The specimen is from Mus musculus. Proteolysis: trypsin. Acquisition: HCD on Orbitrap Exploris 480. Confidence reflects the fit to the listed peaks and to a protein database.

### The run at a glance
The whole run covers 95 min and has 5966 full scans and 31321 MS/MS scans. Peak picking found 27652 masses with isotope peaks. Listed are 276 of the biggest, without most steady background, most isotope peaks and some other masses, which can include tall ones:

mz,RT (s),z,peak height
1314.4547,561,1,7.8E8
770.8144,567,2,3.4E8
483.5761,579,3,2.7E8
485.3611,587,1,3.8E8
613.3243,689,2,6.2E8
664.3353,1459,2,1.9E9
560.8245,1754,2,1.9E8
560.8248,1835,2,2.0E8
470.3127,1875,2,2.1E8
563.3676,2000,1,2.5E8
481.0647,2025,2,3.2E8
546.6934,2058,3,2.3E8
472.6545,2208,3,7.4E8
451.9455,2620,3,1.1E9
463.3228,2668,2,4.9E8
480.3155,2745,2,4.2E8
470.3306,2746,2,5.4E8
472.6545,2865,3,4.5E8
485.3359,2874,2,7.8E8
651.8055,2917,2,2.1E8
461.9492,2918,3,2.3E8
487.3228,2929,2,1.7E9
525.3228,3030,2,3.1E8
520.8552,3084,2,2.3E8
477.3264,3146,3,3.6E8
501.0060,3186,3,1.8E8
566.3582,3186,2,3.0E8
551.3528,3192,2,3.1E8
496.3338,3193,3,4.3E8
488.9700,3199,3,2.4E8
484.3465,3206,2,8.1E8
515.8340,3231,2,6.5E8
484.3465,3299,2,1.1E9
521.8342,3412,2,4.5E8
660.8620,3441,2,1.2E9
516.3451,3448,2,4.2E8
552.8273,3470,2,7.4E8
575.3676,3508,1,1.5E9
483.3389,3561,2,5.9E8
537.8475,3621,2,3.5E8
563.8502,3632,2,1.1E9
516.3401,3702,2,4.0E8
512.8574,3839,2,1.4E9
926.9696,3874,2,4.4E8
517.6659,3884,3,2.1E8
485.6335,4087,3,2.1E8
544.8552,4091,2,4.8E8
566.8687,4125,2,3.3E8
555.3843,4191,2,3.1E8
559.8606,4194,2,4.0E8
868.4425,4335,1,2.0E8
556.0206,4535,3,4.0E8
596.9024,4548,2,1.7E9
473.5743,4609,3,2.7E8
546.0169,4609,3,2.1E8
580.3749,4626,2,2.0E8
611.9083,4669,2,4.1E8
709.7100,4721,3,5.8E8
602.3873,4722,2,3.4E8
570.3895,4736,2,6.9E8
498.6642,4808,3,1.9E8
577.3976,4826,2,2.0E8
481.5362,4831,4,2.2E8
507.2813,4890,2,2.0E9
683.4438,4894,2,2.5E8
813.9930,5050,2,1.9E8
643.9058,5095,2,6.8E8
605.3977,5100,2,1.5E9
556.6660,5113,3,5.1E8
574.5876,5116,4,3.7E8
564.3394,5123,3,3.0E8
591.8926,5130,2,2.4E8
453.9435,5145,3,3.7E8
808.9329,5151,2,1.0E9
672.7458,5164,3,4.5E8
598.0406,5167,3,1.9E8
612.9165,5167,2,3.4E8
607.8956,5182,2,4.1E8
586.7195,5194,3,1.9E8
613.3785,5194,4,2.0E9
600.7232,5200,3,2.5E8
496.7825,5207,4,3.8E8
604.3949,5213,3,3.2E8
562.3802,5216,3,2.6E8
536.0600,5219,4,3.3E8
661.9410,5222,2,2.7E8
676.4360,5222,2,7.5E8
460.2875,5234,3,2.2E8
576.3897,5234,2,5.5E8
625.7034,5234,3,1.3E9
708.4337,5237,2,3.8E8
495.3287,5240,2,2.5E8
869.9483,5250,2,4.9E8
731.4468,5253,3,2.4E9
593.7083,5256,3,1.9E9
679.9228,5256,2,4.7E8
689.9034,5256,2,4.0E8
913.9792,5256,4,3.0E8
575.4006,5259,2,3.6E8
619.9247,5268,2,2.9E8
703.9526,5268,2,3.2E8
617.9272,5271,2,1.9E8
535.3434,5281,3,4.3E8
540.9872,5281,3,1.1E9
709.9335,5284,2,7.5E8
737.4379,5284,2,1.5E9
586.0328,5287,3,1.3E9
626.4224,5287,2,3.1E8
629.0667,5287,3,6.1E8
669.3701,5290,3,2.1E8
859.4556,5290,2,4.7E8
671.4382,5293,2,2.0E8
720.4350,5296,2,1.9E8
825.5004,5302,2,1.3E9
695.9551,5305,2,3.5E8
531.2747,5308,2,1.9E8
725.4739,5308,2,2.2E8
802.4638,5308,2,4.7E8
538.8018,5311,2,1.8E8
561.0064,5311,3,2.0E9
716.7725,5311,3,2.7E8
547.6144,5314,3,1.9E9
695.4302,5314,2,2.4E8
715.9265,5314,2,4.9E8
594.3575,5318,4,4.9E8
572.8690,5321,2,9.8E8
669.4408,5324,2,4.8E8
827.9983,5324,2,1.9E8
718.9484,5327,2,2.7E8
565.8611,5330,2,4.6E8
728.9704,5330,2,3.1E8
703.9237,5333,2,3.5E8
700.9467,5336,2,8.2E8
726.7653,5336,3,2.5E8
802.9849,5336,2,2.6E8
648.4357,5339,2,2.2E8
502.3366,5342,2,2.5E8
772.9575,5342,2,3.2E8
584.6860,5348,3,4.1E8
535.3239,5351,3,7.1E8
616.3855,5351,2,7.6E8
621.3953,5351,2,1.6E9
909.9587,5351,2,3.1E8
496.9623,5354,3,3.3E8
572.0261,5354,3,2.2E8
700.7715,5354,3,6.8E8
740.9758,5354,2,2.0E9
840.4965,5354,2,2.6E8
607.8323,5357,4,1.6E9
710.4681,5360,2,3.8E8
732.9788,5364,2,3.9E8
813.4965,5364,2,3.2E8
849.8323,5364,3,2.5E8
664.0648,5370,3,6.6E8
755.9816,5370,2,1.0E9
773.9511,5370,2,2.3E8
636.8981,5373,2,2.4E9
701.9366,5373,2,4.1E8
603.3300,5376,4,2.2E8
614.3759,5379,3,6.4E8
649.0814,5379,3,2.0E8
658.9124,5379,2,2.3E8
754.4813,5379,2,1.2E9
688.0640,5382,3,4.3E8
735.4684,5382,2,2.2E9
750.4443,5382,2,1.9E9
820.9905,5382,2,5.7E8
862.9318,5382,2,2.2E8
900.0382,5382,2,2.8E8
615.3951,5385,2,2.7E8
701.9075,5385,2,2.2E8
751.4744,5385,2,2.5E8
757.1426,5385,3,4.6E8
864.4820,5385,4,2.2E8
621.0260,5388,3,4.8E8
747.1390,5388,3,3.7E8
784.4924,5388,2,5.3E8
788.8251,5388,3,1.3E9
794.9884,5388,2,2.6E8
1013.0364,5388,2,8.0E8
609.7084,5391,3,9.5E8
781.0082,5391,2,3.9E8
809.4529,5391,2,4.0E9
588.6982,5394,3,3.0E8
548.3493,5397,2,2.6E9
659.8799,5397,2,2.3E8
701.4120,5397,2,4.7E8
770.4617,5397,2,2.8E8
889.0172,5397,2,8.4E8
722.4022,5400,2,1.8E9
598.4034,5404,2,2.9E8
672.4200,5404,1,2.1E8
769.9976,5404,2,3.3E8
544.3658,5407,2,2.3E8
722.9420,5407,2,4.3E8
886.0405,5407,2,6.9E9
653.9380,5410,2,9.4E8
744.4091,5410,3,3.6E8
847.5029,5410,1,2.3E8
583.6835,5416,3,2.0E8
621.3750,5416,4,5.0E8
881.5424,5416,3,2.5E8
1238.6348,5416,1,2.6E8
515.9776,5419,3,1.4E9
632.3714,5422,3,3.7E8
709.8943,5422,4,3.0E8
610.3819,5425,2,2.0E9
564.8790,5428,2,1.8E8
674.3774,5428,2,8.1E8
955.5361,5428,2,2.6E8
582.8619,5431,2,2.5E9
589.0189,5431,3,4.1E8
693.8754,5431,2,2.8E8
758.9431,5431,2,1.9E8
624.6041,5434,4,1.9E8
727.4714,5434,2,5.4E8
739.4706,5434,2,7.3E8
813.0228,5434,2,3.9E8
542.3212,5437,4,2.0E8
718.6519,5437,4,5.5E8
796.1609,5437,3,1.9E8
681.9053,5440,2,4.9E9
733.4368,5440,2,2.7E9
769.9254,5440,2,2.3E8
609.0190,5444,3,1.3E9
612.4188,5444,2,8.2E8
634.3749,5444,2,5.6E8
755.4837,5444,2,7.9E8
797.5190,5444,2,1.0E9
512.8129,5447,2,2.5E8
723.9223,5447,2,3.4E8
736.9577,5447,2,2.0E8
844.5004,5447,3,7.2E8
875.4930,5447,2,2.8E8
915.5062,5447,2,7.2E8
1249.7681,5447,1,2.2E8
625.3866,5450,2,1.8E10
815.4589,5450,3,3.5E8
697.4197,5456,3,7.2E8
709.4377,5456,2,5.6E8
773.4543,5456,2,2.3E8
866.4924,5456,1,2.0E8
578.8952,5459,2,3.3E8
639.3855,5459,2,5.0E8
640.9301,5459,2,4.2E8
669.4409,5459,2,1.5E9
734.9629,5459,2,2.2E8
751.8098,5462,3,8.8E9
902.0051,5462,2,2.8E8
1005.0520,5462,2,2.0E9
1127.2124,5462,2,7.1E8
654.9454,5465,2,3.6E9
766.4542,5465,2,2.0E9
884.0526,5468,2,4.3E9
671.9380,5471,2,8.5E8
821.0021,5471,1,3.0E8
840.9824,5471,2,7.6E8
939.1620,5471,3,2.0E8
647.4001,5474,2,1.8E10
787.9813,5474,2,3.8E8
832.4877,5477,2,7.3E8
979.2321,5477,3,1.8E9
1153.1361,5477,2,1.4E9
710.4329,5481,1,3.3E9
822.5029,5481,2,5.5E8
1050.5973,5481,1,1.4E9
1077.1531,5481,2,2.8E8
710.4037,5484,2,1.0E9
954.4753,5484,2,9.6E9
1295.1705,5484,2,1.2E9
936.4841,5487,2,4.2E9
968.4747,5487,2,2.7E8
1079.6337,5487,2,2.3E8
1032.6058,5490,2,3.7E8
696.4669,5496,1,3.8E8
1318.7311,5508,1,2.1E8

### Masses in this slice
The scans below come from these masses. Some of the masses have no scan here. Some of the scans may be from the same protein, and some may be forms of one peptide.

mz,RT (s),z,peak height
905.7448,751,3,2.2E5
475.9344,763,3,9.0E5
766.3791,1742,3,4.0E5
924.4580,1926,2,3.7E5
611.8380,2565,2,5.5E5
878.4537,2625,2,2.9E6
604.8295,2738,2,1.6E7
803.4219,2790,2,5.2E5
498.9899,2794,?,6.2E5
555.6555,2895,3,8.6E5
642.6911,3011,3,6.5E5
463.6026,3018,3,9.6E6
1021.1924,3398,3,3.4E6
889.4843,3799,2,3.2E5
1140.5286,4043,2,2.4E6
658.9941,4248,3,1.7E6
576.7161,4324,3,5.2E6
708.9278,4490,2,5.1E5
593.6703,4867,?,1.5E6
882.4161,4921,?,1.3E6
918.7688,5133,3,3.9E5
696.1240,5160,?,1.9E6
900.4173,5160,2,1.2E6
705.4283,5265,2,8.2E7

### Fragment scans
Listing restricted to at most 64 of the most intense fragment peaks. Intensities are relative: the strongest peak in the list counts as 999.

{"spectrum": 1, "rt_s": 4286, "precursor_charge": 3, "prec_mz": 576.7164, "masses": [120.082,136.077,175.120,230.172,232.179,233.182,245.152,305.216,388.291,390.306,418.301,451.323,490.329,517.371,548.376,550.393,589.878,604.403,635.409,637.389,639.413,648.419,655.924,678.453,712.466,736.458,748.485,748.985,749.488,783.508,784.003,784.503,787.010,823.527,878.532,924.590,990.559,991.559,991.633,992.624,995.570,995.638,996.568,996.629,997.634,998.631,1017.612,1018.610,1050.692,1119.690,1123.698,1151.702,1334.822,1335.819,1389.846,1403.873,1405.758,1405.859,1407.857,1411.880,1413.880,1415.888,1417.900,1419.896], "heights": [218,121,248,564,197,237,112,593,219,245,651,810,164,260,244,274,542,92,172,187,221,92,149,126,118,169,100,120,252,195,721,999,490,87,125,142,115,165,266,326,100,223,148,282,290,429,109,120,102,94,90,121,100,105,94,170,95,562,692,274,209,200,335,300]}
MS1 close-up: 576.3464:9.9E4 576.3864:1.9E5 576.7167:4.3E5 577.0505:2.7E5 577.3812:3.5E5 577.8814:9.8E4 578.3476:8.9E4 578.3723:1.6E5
Fragment annotation:
305.22: tag ion
390.31: a(1)
418.30: b(1)
451.32: y(1)
490.33: b(3)++
550.39: y(2)
589.88: b(5)++
639.41: b(6)++
655.92: y(6)++
678.45: y(3)
749.49: y(4)
878.53: y(5)
1050.69: b(4)
Top candidate: [+304.2071]-IK[+304.2071]EAQVK[+304.2071]
Estimated confidence: 0.99
Could also be: -
From: Ras association (RalGDS/AF-6) and pleckstrin homology domains 1 (Raph1, F2Z3U3)

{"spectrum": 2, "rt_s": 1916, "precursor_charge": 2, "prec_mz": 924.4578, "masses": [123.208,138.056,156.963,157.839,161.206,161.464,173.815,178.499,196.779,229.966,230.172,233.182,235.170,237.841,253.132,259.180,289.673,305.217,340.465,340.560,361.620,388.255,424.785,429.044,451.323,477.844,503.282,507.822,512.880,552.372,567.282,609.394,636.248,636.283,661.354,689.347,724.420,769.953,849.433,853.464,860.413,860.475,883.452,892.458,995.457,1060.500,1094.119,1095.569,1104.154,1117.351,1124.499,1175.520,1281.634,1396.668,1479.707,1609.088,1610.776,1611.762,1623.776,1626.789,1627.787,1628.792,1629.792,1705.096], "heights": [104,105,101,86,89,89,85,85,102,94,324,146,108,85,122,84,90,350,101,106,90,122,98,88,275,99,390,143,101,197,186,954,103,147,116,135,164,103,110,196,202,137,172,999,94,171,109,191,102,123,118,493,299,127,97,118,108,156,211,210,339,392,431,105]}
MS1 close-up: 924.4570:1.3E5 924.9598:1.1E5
Fragment annotation:
305.22: tag ion
451.32: y(1)
503.28: b(2)-CH4SO
552.37: y(2)
567.28: b(2)
609.39: y(3)
689.35: b(4)-CH4SO
724.42: y(4)
853.46: y(5)
860.41: b(6)-CH4SO
892.46: parent-CH4SO++
995.46: b(7)
1060.50: b(8)-CH4SO
1095.57: y(8)
1124.50: b(8)
1175.52: b(9)-CH4SO
1281.63: y(10)
1396.67: y(11)
Top candidate: [+304.2071]-M[+15.9949]DGEGNAEDGTK[+304.2071]
Estimated confidence: 0.99
Could also be: -
From: Sodium channel regulatory subunit beta-2 (Scn2b, Q56A07)

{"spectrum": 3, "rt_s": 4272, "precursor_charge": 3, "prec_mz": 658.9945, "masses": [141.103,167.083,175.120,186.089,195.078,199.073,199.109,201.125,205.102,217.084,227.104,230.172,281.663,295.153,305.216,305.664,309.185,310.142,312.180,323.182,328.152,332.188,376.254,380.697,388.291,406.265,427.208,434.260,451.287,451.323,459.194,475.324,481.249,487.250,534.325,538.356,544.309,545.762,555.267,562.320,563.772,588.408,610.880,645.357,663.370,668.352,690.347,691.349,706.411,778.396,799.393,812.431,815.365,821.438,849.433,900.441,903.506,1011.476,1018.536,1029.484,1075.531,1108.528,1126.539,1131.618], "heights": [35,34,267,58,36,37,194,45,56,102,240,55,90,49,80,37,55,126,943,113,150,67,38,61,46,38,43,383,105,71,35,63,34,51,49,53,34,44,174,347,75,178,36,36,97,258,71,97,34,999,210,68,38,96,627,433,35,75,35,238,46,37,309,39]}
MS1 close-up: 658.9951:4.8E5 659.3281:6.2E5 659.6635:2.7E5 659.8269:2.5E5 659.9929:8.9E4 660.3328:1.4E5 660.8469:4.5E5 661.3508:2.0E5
Fragment annotation:
175.12: y(1)
199.07: int. TD-H2O
199.11: int. PE-CO
205.10: y(3)-H2O++
217.08: int. TD
227.10: int. PE
295.15: y(2)-NH3
305.22: tag ion
310.14: int. PET-H2O
312.18: y(2)
328.15: int. PET
406.27: a(1)
427.21: y(3)
434.26: b(1)
459.19: int. PETM
534.33: a(2)
544.31: b(2)-H2O
555.27: y(4)
562.32: b(2)
563.77: y(9)++
645.36: b(3)-H2O
663.37: b(3)
668.35: y(5)
778.40: b(4)
799.39: y(6)
821.44: a(5)
849.43: b(5)
900.44: y(7)
1011.48: y(8)-H2O
1029.48: y(8)
1075.53: b(7)
1108.53: y(9)-H2O
1126.54: y(9)
Top candidate: [+304.2071]-EQTDAPETMLQDHR
Estimated confidence: 0.99
Could also be: -
From: Receptor-type tyrosine-protein phosphatase N2 (Ptprn2, P80560)

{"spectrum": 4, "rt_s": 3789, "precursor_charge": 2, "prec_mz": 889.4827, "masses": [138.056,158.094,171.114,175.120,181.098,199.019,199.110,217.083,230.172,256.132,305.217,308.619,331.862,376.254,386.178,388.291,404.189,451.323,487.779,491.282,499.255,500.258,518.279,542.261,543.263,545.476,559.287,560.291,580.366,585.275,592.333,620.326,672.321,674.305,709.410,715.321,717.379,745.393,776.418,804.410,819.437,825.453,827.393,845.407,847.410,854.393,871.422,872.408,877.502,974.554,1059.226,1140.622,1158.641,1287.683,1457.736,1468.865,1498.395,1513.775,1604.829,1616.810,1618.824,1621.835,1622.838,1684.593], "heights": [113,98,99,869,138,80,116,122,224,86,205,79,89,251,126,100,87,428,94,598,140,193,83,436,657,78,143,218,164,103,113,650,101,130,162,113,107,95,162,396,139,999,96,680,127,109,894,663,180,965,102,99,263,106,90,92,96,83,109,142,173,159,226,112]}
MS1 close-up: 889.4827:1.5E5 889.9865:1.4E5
Fragment annotation:
305.22: tag ion
376.25: b(1)
451.32: y(1)
487.78: y(6)++
491.28: b(2)
580.37: y(2)
592.33: a(3)
620.33: b(3)
709.41: y(3)
717.38: b(4)
776.42: a(5)
804.41: b(5)
877.50: y(5)
974.55: y(6)
1140.62: y(8)-H2O
1158.64: y(8)
1287.68: y(9)
Top candidate: [+304.2071]-ADEPSPPAEEK[+304.2071]
Estimated confidence: 0.99
Could also be: -
From: General transcription factor 3C polypeptide 4 (Gtf3c4, Q8BMQ2)

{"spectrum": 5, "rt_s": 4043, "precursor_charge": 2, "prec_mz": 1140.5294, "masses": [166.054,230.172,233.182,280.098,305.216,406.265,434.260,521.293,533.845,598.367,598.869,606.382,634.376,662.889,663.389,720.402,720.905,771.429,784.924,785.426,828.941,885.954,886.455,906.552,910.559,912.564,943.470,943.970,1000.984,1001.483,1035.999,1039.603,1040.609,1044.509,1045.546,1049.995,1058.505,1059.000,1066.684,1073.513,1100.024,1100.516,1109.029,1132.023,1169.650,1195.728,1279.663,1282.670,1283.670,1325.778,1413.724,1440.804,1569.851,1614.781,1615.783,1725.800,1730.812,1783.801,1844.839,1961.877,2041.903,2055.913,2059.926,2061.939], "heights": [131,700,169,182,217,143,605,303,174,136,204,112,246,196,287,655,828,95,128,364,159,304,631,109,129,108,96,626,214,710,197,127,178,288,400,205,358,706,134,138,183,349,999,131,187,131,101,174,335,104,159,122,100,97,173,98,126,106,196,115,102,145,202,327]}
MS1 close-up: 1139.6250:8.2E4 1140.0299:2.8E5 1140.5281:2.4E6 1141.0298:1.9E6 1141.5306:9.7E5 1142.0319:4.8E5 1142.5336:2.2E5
Fragment annotation:
166.05: y(1)
280.10: y(2)
305.22: tag ion
406.27: a(1)
434.26: b(1)
521.29: b(2)
606.38: a(3)
634.38: b(3)
720.40: b(7)++
720.91: b(7)++ iso1
784.92: b(8)++
885.95: b(10)++
886.46: b(10)++ iso1
943.47: b(11)++
1000.98: b(12)++
1066.68: b(4)
1132.02: parent-NH3++
1195.73: b(5)
Top candidate: [+304.2071]-ESLK[+304.2071]EEDESDDDNM[+15.9949]
Estimated confidence: 0.99
Could also be: -
From: Proteasome subunit alpha type-3 (Psma3, O70435)

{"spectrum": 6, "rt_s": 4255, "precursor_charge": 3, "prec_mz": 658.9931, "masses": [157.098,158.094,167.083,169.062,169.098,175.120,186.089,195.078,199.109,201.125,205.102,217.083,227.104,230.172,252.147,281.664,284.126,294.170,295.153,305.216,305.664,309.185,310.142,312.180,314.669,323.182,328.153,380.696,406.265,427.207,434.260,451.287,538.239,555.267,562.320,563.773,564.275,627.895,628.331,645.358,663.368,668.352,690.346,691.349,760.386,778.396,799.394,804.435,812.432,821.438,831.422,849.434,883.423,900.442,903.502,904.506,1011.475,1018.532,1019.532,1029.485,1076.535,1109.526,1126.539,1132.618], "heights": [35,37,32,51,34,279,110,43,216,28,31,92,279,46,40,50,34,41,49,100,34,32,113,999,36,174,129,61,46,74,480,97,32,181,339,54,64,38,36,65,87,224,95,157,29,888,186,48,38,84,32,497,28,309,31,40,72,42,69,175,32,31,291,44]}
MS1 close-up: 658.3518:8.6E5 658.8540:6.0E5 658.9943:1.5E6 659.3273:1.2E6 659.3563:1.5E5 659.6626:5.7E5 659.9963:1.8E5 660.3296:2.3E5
The same precursor as scan 3 and at about the same time. The peaks in common include that scan's y(3), y(4), y(5), y(6), y(7), y(8), y(9) and y(9)++.
Fragment annotation:
158.09: y(1)-NH3
169.10: int. AP
175.12: y(1)
199.11: int. PE-CO
205.10: y(3)-H2O++
217.08: int. TD
227.10: int. PE
284.13: int. DAP
294.17: y(2)-H2O
295.15: y(2)-NH3
305.22: tag ion
310.14: int. PET-H2O
312.18: y(2)
328.15: int. PET
406.27: a(1)
427.21: y(3)
434.26: b(1)
538.24: y(4)-NH3
555.27: y(4)
562.32: b(2)
563.77: y(9)++
564.28: y(9)++ iso1
645.36: b(3)-H2O
663.37: b(3)
668.35: y(5)
760.39: b(4)-H2O
778.40: b(4)
799.39: y(6)
821.44: a(5)
831.42: b(5)-H2O
849.43: b(5)
883.42: y(7)-NH3
900.44: y(7)
1011.48: y(8)-H2O
1029.49: y(8)
1126.54: y(9)
Top candidate: [+304.2071]-EQTDAPETMLQDHR
Estimated confidence: 0.99
Could also be: -
From: Receptor-type tyrosine-protein phosphatase N2 (Ptprn2, P80560)

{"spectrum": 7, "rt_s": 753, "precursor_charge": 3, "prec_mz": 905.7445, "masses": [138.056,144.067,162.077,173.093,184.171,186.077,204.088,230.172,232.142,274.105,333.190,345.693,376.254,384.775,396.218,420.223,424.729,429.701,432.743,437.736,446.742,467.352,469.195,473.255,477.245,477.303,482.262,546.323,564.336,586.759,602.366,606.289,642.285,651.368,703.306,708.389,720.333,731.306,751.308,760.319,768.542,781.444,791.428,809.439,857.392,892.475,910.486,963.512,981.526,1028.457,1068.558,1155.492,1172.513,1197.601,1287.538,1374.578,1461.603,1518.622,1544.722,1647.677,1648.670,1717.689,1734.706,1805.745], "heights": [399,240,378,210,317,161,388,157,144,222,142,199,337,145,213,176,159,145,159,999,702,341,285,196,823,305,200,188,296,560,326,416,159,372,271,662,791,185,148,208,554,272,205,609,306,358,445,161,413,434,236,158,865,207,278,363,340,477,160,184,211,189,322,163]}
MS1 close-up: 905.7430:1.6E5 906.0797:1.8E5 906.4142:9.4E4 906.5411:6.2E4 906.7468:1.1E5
Fragment annotation:
173.09: int. TA
232.14: y(2)
274.11: int. SEG
333.19: y(3)
376.25: b(1)
420.22: y(4)
477.25: y(5)
477.30: b(2)
546.32: b(3)-H2O
564.34: b(3)
586.76: y(12)++
606.29: y(6)
651.37: b(4)
703.31: y(7)-NH3
708.39: b(5)
720.33: y(7)
731.31: y(15)++
751.31: y(16)-NH3++
781.44: a(6)
791.43: b(6)-H2O
809.44: b(6)
857.39: y(8)
892.48: b(7)-H2O
910.49: b(7)
963.51: b(8)-H2O
981.53: b(8)
1028.46: y(10)
1068.56: b(9)
1155.49: y(12)-NH3
1172.51: y(12)
1197.60: b(10)
1287.54: y(13)
1374.58: y(14)
1461.60: y(15)
1518.62: y(16)
1647.68: y(17)
1648.67: y(17) iso1
1717.69: y(18)-NH3
1734.71: y(18)
1805.75: y(19)
Top candidate: [+304.2071]-ATSSGTTASEGSSDGSGNHNEGSTGR
Estimated confidence: 0.99
Could also be: -
From: Trinucleotide repeat-containing gene 6C protein (Tnrc6c, Q3UHC0)

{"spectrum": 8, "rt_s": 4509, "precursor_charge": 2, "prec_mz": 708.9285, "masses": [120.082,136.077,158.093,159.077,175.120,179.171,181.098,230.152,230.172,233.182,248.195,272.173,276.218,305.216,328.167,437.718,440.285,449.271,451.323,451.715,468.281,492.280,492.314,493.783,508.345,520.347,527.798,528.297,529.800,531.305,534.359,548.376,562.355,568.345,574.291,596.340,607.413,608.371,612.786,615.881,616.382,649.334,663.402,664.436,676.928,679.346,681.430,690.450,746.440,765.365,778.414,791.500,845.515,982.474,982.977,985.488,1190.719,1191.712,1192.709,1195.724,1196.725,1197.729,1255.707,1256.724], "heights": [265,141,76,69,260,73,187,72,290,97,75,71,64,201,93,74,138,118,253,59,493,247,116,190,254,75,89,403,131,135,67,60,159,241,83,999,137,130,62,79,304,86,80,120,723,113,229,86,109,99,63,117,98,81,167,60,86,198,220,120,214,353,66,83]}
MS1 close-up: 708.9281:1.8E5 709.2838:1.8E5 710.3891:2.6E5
Fragment annotation:
305.22: tag ion
449.27: b(2)
451.32: y(1)
508.35: y(2)
534.36: a(3)
562.36: b(3)
607.41: y(3)
663.40: b(4)
676.93: parent-CH4SO++
690.45: y(4)-CH4SO
746.44: b(5)-CH4SO
791.50: y(5)-CH4SO
845.52: b(6)-CH4SO
Top candidate: [+304.2071]-SGLTM[+15.9949]VGK[+304.2071]
Estimated confidence: 0.90
Could also be: -
From: BCAS3 microtubule associated cell migration factor (Bcas3, Q8CCN5)

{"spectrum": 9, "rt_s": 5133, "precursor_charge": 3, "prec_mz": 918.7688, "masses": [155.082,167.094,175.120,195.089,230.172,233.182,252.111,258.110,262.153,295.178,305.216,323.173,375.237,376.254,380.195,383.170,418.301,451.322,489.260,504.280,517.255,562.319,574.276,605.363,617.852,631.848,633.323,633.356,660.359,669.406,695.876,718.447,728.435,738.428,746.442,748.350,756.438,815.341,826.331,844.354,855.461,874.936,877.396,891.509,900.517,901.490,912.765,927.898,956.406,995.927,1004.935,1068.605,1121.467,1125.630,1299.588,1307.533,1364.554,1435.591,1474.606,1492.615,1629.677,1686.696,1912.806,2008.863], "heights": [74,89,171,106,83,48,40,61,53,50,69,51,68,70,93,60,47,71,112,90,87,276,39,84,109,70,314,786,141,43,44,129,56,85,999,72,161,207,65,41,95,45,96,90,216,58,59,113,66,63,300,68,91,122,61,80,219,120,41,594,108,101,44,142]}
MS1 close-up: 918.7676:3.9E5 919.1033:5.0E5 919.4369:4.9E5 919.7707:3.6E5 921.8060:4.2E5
Fragment annotation:
155.08: int. PG
167.09: int. GH-CO
175.12: y(1)
195.09: int. GH
252.11: int. GHG
258.11: int. GEA
262.15: y(2)
305.22: tag ion
323.17: int. PGPA
375.24: y(3)
376.25: b(1)
380.20: int. PGPAG
504.28: y(4)
517.26: int. PGPAGH
562.32: b(3)
605.36: a(4)
631.85: b(11)++
633.32: y(5)
633.36: b(4)
660.36: b(12)++
695.88: b(13)++
718.45: a(5)
728.44: b(5)-H2O
746.44: b(5)
748.35: y(6)
815.34: y(15)++
874.94: b(17)++
877.40: y(7)
900.52: b(7)
912.77: parent-H2O+++
927.90: y(18)++
956.41: y(19)++
995.93: y(20)-H2O++
1004.94: y(20)++
1068.61: b(9)
1121.47: y(9)
1125.63: b(10)
1307.53: y(11)
1364.55: y(12)
1435.59: y(13)
1474.61: y(14)-H2O
1492.62: y(14)
1629.68: y(15)
1686.70: y(16)
2008.86: y(20)
Top candidate: [+304.2071]-AGEALPGPAGHGAGGEDEEDEELSR
Estimated confidence: 0.99
Could also be: -
From: Protein jagged-2 (Jag2, Q9QYE5)

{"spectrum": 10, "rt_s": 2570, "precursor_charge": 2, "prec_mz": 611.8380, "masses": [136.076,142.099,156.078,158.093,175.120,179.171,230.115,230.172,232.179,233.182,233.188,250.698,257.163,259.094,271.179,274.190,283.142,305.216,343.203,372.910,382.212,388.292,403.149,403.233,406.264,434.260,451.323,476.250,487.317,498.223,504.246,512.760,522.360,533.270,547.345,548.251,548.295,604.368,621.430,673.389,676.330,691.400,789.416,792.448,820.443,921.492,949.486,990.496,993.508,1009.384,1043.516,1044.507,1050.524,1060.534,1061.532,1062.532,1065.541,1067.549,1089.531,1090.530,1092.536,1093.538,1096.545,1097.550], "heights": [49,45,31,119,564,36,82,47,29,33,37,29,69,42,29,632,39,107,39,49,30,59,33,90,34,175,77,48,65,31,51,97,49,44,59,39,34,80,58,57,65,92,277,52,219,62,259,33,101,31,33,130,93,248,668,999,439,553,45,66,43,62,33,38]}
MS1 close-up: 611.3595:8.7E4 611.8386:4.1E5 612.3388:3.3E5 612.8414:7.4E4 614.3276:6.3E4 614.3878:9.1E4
Fragment annotation:
158.09: y(1)-NH3
175.12: y(1)
257.16: y(2)-NH3
274.19: y(2)
305.22: tag ion
403.15: int. GSEE
403.23: y(3)
406.26: a(1)
434.26: b(1)
547.35: b(2)
604.37: b(3)
673.39: b(4)-H2O
676.33: y(6)
691.40: b(4)
789.42: y(7)
792.45: a(5)
820.44: b(5)
921.49: a(6)
949.49: b(6)
Top candidate: [+304.2071]-ELGSEEVR
Estimated confidence: 0.99
Could also be: -
From: Zinc finger and BTB domain-containing protein 14 (Zbtb14, Q08376)

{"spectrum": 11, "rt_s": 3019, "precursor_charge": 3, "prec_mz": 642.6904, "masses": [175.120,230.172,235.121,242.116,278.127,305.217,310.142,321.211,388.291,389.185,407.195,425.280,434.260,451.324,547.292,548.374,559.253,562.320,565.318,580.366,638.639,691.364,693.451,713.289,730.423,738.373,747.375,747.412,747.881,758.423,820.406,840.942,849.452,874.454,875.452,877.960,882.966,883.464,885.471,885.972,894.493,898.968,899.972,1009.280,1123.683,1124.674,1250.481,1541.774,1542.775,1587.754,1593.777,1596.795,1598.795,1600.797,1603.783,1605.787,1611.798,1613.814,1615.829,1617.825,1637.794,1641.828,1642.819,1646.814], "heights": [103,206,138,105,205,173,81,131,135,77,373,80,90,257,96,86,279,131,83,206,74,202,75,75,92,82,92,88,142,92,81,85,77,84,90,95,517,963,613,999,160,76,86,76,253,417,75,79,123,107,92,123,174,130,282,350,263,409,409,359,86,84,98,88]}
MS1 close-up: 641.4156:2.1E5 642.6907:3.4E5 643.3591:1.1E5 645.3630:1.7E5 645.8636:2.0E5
Fragment annotation:
305.22: tag ion
425.28: y(4)++
434.26: b(1)
451.32: y(1)
562.32: b(2)
580.37: y(2)
691.36: b(3)
693.45: y(3)
738.37: b(9)++
820.41: b(4)
Top candidate: [+304.2071]-EQEEQERLEK[+304.2071]
Estimated confidence: 0.90
Could also be: -
From: MAP7 domain-containing protein 2 (Map7d2, A2AG50)

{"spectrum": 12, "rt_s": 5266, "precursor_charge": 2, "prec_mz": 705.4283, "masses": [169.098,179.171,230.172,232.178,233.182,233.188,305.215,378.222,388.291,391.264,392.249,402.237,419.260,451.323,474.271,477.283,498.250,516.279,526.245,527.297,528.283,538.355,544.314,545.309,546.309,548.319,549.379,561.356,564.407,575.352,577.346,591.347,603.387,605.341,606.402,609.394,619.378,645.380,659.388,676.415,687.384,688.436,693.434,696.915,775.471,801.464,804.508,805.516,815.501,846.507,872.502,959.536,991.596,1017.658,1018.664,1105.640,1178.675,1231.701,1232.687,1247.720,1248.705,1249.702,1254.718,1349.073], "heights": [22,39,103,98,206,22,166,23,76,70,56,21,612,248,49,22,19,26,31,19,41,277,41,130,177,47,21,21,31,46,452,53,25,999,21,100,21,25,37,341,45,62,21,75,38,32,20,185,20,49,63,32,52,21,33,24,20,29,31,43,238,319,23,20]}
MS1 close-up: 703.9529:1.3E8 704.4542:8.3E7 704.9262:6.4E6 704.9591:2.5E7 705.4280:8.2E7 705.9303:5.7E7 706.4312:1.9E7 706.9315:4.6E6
Fragment annotation:
169.10: int. PA
305.22: tag ion
391.26: a(1)
419.26: b(1)
451.32: y(1)
538.36: y(2)
577.35: a(2)
605.34: b(2)
609.39: y(3)
676.42: a(3)
687.38: b(3)-NH3
688.44: y(4)-H2O
696.92: parent-NH3++
801.46: b(4)
805.52: y(5)
872.50: b(5)
959.54: b(6)
991.60: y(6)
Top candidate: [+304.2071]-NWVPASK[+304.2071]
Estimated confidence: 0.90
Could also be: -
From: Homer protein homolog 2 (Homer2, Q9QWW1)

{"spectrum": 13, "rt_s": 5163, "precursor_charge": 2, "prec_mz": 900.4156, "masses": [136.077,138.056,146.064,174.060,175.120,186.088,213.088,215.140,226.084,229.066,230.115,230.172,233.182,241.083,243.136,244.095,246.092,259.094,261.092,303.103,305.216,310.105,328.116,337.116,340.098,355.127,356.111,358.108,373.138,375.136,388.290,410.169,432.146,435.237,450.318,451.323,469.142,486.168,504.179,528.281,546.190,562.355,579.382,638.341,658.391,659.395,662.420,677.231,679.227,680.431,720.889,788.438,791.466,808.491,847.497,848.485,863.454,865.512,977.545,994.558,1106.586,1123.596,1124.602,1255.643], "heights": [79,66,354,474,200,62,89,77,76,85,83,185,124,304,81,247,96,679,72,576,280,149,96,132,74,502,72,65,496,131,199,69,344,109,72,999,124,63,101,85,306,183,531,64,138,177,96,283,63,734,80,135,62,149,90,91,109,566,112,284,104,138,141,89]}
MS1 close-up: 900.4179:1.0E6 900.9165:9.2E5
Fragment annotation:
146.06: a(1)
174.06: b(1)
186.09: int. GQ
226.08: int. EN-H2O
230.12: int. QT
241.08: int. EE-H2O
244.10: int. EN
246.09: int. NM
259.09: int. EE
261.09: int. ME
303.10: b(2)
305.22: tag ion
355.13: int. EEN-H2O
373.14: int. EEN
375.14: int. ENM
432.15: b(3)
451.32: y(1)
504.18: int. EENM
546.19: b(4)
562.36: y(2)-NH3
579.38: y(2)
662.42: y(3)-H2O
677.23: b(5)
680.43: y(3)
791.47: y(4)-NH3
808.49: y(4)
847.50: y(5)-H2O
848.49: y(5)-NH3
865.51: y(5)
994.56: y(6)
1123.60: y(7)
1124.60: y(7) iso1
Top candidate: [+42.0106]-MEENMEEGQTQK[+304.2071]
Estimated confidence: 0.99
Could also be: -
From: Neuronal membrane glycoprotein M6-a (Gpm6a, P35802)

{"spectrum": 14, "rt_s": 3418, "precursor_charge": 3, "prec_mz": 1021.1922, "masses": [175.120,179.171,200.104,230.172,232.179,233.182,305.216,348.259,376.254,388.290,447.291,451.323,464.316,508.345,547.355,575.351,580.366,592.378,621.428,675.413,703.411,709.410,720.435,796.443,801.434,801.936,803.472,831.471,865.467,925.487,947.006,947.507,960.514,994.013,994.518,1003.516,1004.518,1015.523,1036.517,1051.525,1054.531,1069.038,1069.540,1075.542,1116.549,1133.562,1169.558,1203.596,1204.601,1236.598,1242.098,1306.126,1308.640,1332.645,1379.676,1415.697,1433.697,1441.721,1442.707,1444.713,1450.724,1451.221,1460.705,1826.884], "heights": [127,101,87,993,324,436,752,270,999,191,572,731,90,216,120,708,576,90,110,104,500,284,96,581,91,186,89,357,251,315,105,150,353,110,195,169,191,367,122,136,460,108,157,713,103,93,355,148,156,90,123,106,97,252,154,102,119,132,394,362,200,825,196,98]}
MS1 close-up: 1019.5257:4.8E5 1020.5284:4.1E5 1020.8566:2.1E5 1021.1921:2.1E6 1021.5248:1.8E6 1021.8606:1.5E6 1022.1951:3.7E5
Fragment annotation:
200.10: int. AQ
305.22: tag ion
348.26: a(1)
376.25: b(1)
447.29: b(2)
451.32: y(1)
547.36: a(3)
575.35: b(3)
580.37: y(2)
675.41: a(4)
703.41: b(4)
709.41: y(3)
796.44: y(4)
801.43: y(8)++
803.47: a(5)
831.47: b(5)
865.47: y(9)++
925.49: y(5)
947.01: b(11)++
947.51: b(11)++ iso1
960.51: b(6)
994.01: y(11)++
994.52: y(11)++ iso1
1004.52: b(12)++
1015.52: parent-NH3+++
1036.52: y(6)-H2O
1051.53: y(12)++
1054.53: y(6)
1069.04: b(13)++
1069.54: b(13)++ iso1
1075.54: b(7)
1133.56: b(14)++
1169.56: y(7)
1203.60: b(8)
1204.60: b(8) iso1
1306.13: b(17)++
1332.65: b(9)
1460.71: b(10)
Top candidate: [+304.2071]-AAQQQEDQEQK[+304.2071]DEESEEK[+304.2071]
Estimated confidence: 0.99
Could also be: -
From: Immunoglobulin-binding protein 1 (Igbp1, Q61249)

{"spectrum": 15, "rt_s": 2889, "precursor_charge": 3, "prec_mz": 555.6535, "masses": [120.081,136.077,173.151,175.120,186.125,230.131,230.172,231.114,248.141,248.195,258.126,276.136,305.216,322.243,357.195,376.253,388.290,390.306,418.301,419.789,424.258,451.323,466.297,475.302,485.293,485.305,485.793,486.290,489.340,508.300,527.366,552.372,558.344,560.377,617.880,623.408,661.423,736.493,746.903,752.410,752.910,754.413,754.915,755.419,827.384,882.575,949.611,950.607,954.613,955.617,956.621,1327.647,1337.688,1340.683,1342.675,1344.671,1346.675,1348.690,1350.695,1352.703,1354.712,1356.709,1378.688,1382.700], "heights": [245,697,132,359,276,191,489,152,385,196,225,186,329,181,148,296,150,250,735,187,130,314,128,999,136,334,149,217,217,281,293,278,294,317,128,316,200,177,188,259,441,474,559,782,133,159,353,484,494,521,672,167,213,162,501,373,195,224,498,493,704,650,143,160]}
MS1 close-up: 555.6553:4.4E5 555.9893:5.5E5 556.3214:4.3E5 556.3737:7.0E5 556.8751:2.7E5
Fragment annotation:
120.08: F immonium
136.08: Y immonium
175.12: y(1)
305.22: tag ion
419.79: b(2)++
558.34: b(4)++
827.38: y(6)
Top candidate: [+304.2071]-TK[+304.2071]YNFNNR
Estimated confidence: 0.85
Could also be: -
From: Xaa-Pro aminopeptidase 1 (Xpnpep1, Q6P1B1)

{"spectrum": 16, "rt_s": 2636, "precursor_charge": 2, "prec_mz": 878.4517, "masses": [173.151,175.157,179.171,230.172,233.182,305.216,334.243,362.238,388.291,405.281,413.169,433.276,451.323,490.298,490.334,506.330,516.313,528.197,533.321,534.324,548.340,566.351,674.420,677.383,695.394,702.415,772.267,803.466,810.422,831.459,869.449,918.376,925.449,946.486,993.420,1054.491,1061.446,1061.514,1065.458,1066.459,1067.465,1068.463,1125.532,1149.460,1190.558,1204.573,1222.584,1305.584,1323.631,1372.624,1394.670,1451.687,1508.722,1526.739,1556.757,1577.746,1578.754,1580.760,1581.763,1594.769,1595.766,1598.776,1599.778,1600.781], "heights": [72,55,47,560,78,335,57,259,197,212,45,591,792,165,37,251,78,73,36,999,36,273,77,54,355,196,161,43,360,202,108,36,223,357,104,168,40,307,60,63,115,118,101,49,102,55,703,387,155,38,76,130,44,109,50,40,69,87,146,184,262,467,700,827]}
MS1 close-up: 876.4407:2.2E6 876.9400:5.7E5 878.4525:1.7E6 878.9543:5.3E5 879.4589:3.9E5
Fragment annotation:
305.22: tag ion
334.24: a(1)
362.24: b(1)
405.28: a(2)
413.17: int. PAED
433.28: b(2)
451.32: y(1)
506.33: a(3)
516.31: b(3)-H2O
528.20: int. PAEDD
534.32: b(3)
548.34: y(2)-H2O
566.35: y(2)
674.42: a(5)
677.38: y(3)-H2O
695.39: y(3)
702.42: b(5)
803.47: a(6)
810.42: y(4)
831.46: b(6)
869.45: parent-H2O++
925.45: y(5)
946.49: b(7)
1054.49: y(6)
1061.51: b(8)
1125.53: y(7)
1190.56: b(9)
1204.57: y(8)-H2O
1222.58: y(8)
1305.58: b(10)
1323.63: y(9)
1394.67: y(10)
Top candidate: [+304.2071]-GATPAEDDEDK[+304.2071]
Estimated confidence: 0.99
Could also be: -
From: Elongation factor 1-delta (Eef1d, P57776)

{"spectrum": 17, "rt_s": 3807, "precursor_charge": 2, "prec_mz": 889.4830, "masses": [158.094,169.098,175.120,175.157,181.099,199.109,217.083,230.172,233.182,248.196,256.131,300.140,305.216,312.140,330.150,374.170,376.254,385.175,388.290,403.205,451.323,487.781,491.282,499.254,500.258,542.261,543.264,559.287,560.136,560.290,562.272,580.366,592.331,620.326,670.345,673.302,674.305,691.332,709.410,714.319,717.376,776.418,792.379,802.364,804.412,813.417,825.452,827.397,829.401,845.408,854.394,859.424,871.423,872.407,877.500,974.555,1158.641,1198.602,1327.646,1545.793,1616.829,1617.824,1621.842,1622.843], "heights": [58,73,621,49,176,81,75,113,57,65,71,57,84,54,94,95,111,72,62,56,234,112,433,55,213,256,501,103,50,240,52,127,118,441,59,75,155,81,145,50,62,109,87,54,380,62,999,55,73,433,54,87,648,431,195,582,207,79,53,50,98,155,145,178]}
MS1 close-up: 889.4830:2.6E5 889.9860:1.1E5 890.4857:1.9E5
The same precursor as scan 4 and at about the same time. Recurring here: that scan's b(5), y(1), y(2), y(3), y(5), y(6), y(6)++ and y(8).
Fragment annotation:
305.22: tag ion
376.25: b(1)
451.32: y(1)
487.78: y(6)++
491.28: b(2)
580.37: y(2)
592.33: a(3)
620.33: b(3)
709.41: y(3)
717.38: b(4)
776.42: a(5)
804.41: b(5)
877.50: y(5)
974.56: y(6)
1158.64: y(8)
1198.60: b(9)
1327.65: b(10)
Top candidate: [+304.2071]-ADEPSPPAEEK[+304.2071]
Estimated confidence: 0.99
Could also be: -
From: General transcription factor 3C polypeptide 4 (Gtf3c4, Q8BMQ2)

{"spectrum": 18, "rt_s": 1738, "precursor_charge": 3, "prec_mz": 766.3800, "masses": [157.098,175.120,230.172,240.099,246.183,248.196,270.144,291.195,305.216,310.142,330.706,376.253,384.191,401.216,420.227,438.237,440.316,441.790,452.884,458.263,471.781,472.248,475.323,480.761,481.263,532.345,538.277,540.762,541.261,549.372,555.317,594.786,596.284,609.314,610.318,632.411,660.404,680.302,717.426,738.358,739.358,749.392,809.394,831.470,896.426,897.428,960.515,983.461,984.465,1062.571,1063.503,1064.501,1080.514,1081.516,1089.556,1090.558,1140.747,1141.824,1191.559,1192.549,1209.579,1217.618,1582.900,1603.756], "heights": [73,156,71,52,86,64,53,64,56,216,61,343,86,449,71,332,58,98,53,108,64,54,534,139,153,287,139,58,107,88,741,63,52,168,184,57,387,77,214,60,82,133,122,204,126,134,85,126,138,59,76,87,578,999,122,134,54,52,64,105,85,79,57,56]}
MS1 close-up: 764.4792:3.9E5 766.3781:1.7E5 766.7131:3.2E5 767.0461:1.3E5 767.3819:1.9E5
Fragment annotation:
157.10: int. VG
175.12: y(1)
305.22: tag ion
376.25: b(1)
384.19: y(3)-NH3
401.22: y(3)
475.32: b(2)
532.35: b(3)
538.28: y(4)
540.76: y(10)++
609.31: y(5)
632.41: a(4)
660.40: b(4)
717.43: b(5)
738.36: y(6)
809.39: y(7)
831.47: b(6)
896.43: y(8)
897.43: y(8) iso1
960.52: b(7)
983.46: y(9)
984.47: y(9) iso1
1080.51: y(10)
1089.56: b(8)
1090.56: b(8) iso1
1217.62: b(9)
Top candidate: [+304.2071]-AVGQGNEEQPSSAEAHPER
Estimated confidence: 0.99
Could also be: -
From: DBF4-type zinc finger-containing protein 2 homolog (Zdbf2, Q5SS00)

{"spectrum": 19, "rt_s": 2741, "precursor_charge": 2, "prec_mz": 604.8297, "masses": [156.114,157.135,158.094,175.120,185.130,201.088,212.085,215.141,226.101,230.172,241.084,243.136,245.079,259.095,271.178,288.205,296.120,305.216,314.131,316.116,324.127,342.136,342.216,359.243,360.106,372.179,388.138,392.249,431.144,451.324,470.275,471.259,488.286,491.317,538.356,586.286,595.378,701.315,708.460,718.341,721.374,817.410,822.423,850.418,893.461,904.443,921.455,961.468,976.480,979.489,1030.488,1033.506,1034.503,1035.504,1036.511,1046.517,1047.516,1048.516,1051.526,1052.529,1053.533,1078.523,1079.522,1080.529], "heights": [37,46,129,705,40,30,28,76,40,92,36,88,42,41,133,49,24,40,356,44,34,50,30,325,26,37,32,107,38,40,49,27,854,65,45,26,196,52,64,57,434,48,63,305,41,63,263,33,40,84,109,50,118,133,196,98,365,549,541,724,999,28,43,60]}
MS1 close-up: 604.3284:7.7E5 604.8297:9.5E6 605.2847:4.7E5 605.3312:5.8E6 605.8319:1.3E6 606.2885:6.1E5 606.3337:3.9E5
Fragment annotation:
158.09: y(1)-NH3
175.12: y(1)
271.18: y(2)-NH3
288.21: y(2)
305.22: tag ion
316.12: int. DEA
342.22: y(3)-NH3
359.24: y(3)
360.11: int. DDE
392.25: b(1)
431.14: int. DDEA
470.28: y(4)-H2O
471.26: y(4)-NH3
488.29: y(4)
491.32: b(2)
586.29: y(5)-NH3
701.32: y(6)-NH3
718.34: y(6)
721.37: b(4)
817.41: y(7)
822.42: a(5)
850.42: b(5)
893.46: a(6)
921.46: b(6)
Top candidate: [+304.2071]-SVDDEALR
Estimated confidence: 0.99
Could also be: -
From: Myotubularin-related protein 9 (Mtmr9, Q9Z2D0)

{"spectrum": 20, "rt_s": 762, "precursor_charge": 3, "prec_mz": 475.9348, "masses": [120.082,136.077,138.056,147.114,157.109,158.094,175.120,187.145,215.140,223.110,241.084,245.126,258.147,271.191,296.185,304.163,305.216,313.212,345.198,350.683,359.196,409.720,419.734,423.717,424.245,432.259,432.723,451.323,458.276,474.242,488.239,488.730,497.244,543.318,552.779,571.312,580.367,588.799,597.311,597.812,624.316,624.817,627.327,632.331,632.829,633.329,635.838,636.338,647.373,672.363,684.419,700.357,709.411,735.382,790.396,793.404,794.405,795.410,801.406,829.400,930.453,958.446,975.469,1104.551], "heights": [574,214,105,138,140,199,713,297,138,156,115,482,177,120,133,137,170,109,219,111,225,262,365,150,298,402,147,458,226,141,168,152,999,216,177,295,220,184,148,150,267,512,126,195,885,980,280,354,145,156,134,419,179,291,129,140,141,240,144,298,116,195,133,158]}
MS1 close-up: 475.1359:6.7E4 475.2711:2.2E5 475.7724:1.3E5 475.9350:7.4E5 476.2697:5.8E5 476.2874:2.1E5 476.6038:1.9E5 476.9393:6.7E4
Fragment annotation: none made
Top candidate: no confident match

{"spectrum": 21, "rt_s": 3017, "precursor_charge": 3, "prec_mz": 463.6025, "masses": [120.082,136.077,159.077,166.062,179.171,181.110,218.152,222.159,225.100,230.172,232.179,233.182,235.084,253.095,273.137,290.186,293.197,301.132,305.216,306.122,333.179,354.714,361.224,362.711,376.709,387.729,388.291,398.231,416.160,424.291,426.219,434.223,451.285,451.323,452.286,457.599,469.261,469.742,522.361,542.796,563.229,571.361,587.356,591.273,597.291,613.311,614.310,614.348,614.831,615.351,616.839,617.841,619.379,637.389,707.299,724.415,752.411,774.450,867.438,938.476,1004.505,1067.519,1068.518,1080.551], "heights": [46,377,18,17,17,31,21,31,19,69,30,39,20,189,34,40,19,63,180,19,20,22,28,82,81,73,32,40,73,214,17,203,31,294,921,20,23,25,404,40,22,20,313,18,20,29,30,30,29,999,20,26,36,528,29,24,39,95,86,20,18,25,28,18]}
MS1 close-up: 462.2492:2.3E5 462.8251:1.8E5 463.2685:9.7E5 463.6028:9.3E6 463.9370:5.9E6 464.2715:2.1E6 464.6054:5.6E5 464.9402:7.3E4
Fragment annotation:
305.22: tag ion
354.71: y(4)++
398.23: y(5)++
451.32: y(1)
457.60: parent-H2O+++
522.36: y(2)
619.38: y(3)-H2O
637.39: y(3)
724.42: a(5)
752.41: b(5)
867.44: b(6)
938.48: b(7)
Top candidate: [+304.2071]-TTSSADAK[+304.2071]
Estimated confidence: 0.95
Could also be: -
From: Selenocysteine insertion sequence-binding protein 2 (Secisbp2, Q3U1C4)

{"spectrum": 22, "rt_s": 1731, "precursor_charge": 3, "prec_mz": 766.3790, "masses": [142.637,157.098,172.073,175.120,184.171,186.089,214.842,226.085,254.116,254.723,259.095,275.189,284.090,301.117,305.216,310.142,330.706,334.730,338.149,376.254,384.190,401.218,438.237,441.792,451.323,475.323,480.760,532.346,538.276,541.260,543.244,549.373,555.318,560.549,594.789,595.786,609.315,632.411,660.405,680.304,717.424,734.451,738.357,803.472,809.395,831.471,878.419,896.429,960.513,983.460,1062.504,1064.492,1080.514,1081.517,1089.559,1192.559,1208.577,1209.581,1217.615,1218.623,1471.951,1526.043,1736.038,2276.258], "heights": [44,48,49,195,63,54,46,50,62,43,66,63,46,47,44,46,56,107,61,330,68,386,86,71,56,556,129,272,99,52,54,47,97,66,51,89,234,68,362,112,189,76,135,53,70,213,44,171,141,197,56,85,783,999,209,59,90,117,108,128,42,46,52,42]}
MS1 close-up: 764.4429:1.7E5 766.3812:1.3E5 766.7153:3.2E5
Same precursor as scan 18 and at about the same time. The peaks in common include scan 18's y(3), y(4), y(5), y(6), y(7), y(8), y(9) and y(10).
Fragment annotation:
157.10: int. VG
172.07: int. GN
175.12: y(1)
186.09: int. GQ
259.10: int. EE
301.12: int. GNE
305.22: tag ion
338.15: int. EAH
376.25: b(1)
384.19: y(3)-NH3
401.22: y(3)
475.32: b(2)
532.35: b(3)
538.28: y(4)
543.24: int. PSSAEA
595.79: y(11)-H2O++
609.32: y(5)
632.41: a(4)
660.41: b(4)
717.42: b(5)
738.36: y(6)
803.47: a(6)
809.40: y(7)
831.47: b(6)
878.42: y(8)-H2O
896.43: y(8)
960.51: b(7)
983.46: y(9)
1062.50: y(10)-H2O
1080.51: y(10)
1081.52: y(10) iso1
1089.56: b(8)
1208.58: y(11)
1209.58: y(11) iso1
1217.62: b(9)
1218.62: b(9) iso1
Top candidate: [+304.2071]-AVGQGNEEQPSSAEAHPER
Estimated confidence: 0.99
Could also be: -
From: DBF4-type zinc finger-containing protein 2 homolog (Zdbf2, Q5SS00)

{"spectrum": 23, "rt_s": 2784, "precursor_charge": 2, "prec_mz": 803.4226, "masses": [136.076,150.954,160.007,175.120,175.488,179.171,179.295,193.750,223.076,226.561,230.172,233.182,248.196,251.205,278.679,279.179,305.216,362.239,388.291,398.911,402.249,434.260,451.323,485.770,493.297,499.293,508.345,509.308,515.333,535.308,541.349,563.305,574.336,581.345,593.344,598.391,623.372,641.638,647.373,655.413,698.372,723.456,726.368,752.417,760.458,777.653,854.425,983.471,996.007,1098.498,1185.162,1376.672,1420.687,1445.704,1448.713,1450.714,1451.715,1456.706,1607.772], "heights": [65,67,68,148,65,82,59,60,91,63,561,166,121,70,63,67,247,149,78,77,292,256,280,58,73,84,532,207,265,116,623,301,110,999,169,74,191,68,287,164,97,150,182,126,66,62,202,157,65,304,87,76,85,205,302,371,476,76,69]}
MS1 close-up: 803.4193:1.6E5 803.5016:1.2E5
Fragment annotation:
136.08: Y immonium
305.22: tag ion
434.26: b(1)
451.32: y(1)
508.35: y(2)
535.31: a(2)
563.31: b(2)
623.37: y(3)
698.37: a(3)
726.37: b(3)
752.42: y(4)
854.43: b(4)
983.47: b(5)
1098.50: b(6)
Top candidate: [+304.2071]-EEYQEDGK[+304.2071]
Estimated confidence: 0.99
Could also be: -
From: Anoctamin-10 (Ano10, Q8BH79)

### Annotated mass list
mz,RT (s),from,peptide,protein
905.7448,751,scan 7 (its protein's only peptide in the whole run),[+304.2071]-ATSSGTTASEGSSDGSGNHNEGSTGR,Tnrc6c (rests on one peptide)
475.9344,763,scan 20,unknown,-
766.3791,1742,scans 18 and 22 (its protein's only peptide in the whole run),[+304.2071]-AVGQGNEEQPSSAEAHPER,Zdbf2 (rests on one peptide)
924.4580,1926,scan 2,[+304.2071]-M[+15.9949]DGEGNAEDGTK[+304.2071],Scn2b
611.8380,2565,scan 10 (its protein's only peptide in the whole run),[+304.2071]-ELGSEEVR,Zbtb14 (rests on one peptide)
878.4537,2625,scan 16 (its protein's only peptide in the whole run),[+304.2071]-GATPAEDDEDK[+304.2071],Eef1d (rests on one peptide)
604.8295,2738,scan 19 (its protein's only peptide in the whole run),[+304.2071]-SVDDEALR,Mtmr9 (rests on one peptide)
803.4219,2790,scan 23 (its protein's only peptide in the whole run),[+304.2071]-EEYQEDGK[+304.2071],Ano10 (rests on one peptide)
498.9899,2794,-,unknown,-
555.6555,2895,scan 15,[+304.2071]-TK[+304.2071]YNFNNR,Xpnpep1
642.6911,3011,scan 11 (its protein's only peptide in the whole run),[+304.2071]-EQEEQERLEK[+304.2071],Map7d2 (rests on one peptide)
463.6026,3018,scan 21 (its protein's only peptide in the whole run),[+304.2071]-TTSSADAK[+304.2071],Secisbp2 (rests on one peptide)
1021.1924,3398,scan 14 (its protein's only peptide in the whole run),[+304.2071]-AAQQQEDQEQK[+304.2071]DEESEEK[+304.2071],Igbp1 (rests on one peptide)
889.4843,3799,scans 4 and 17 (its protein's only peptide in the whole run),[+304.2071]-ADEPSPPAEEK[+304.2071],Gtf3c4 (rests on one peptide)
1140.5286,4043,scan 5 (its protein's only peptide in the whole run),[+304.2071]-ESLK[+304.2071]EEDESDDDNM[+15.9949],Psma3 (rests on one peptide)
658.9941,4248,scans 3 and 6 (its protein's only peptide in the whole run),[+304.2071]-EQTDAPETMLQDHR,Ptprn2 (rests on one peptide)
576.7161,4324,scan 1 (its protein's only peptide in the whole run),[+304.2071]-IK[+304.2071]EAQVK[+304.2071],Raph1 (rests on one peptide)
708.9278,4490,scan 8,[+304.2071]-SGLTM[+15.9949]VGK[+304.2071],Bcas3
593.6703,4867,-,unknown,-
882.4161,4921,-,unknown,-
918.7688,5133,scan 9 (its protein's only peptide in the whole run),[+304.2071]-AGEALPGPAGHGAGGEDEEDEELSR,Jag2 (rests on one peptide)
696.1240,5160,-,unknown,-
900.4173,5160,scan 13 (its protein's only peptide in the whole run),[+42.0106]-MEENMEEGQTQK[+304.2071],Gpm6a (rests on one peptide)
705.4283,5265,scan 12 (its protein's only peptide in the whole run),[+304.2071]-NWVPASK[+304.2071],Homer2 (rests on one peptide)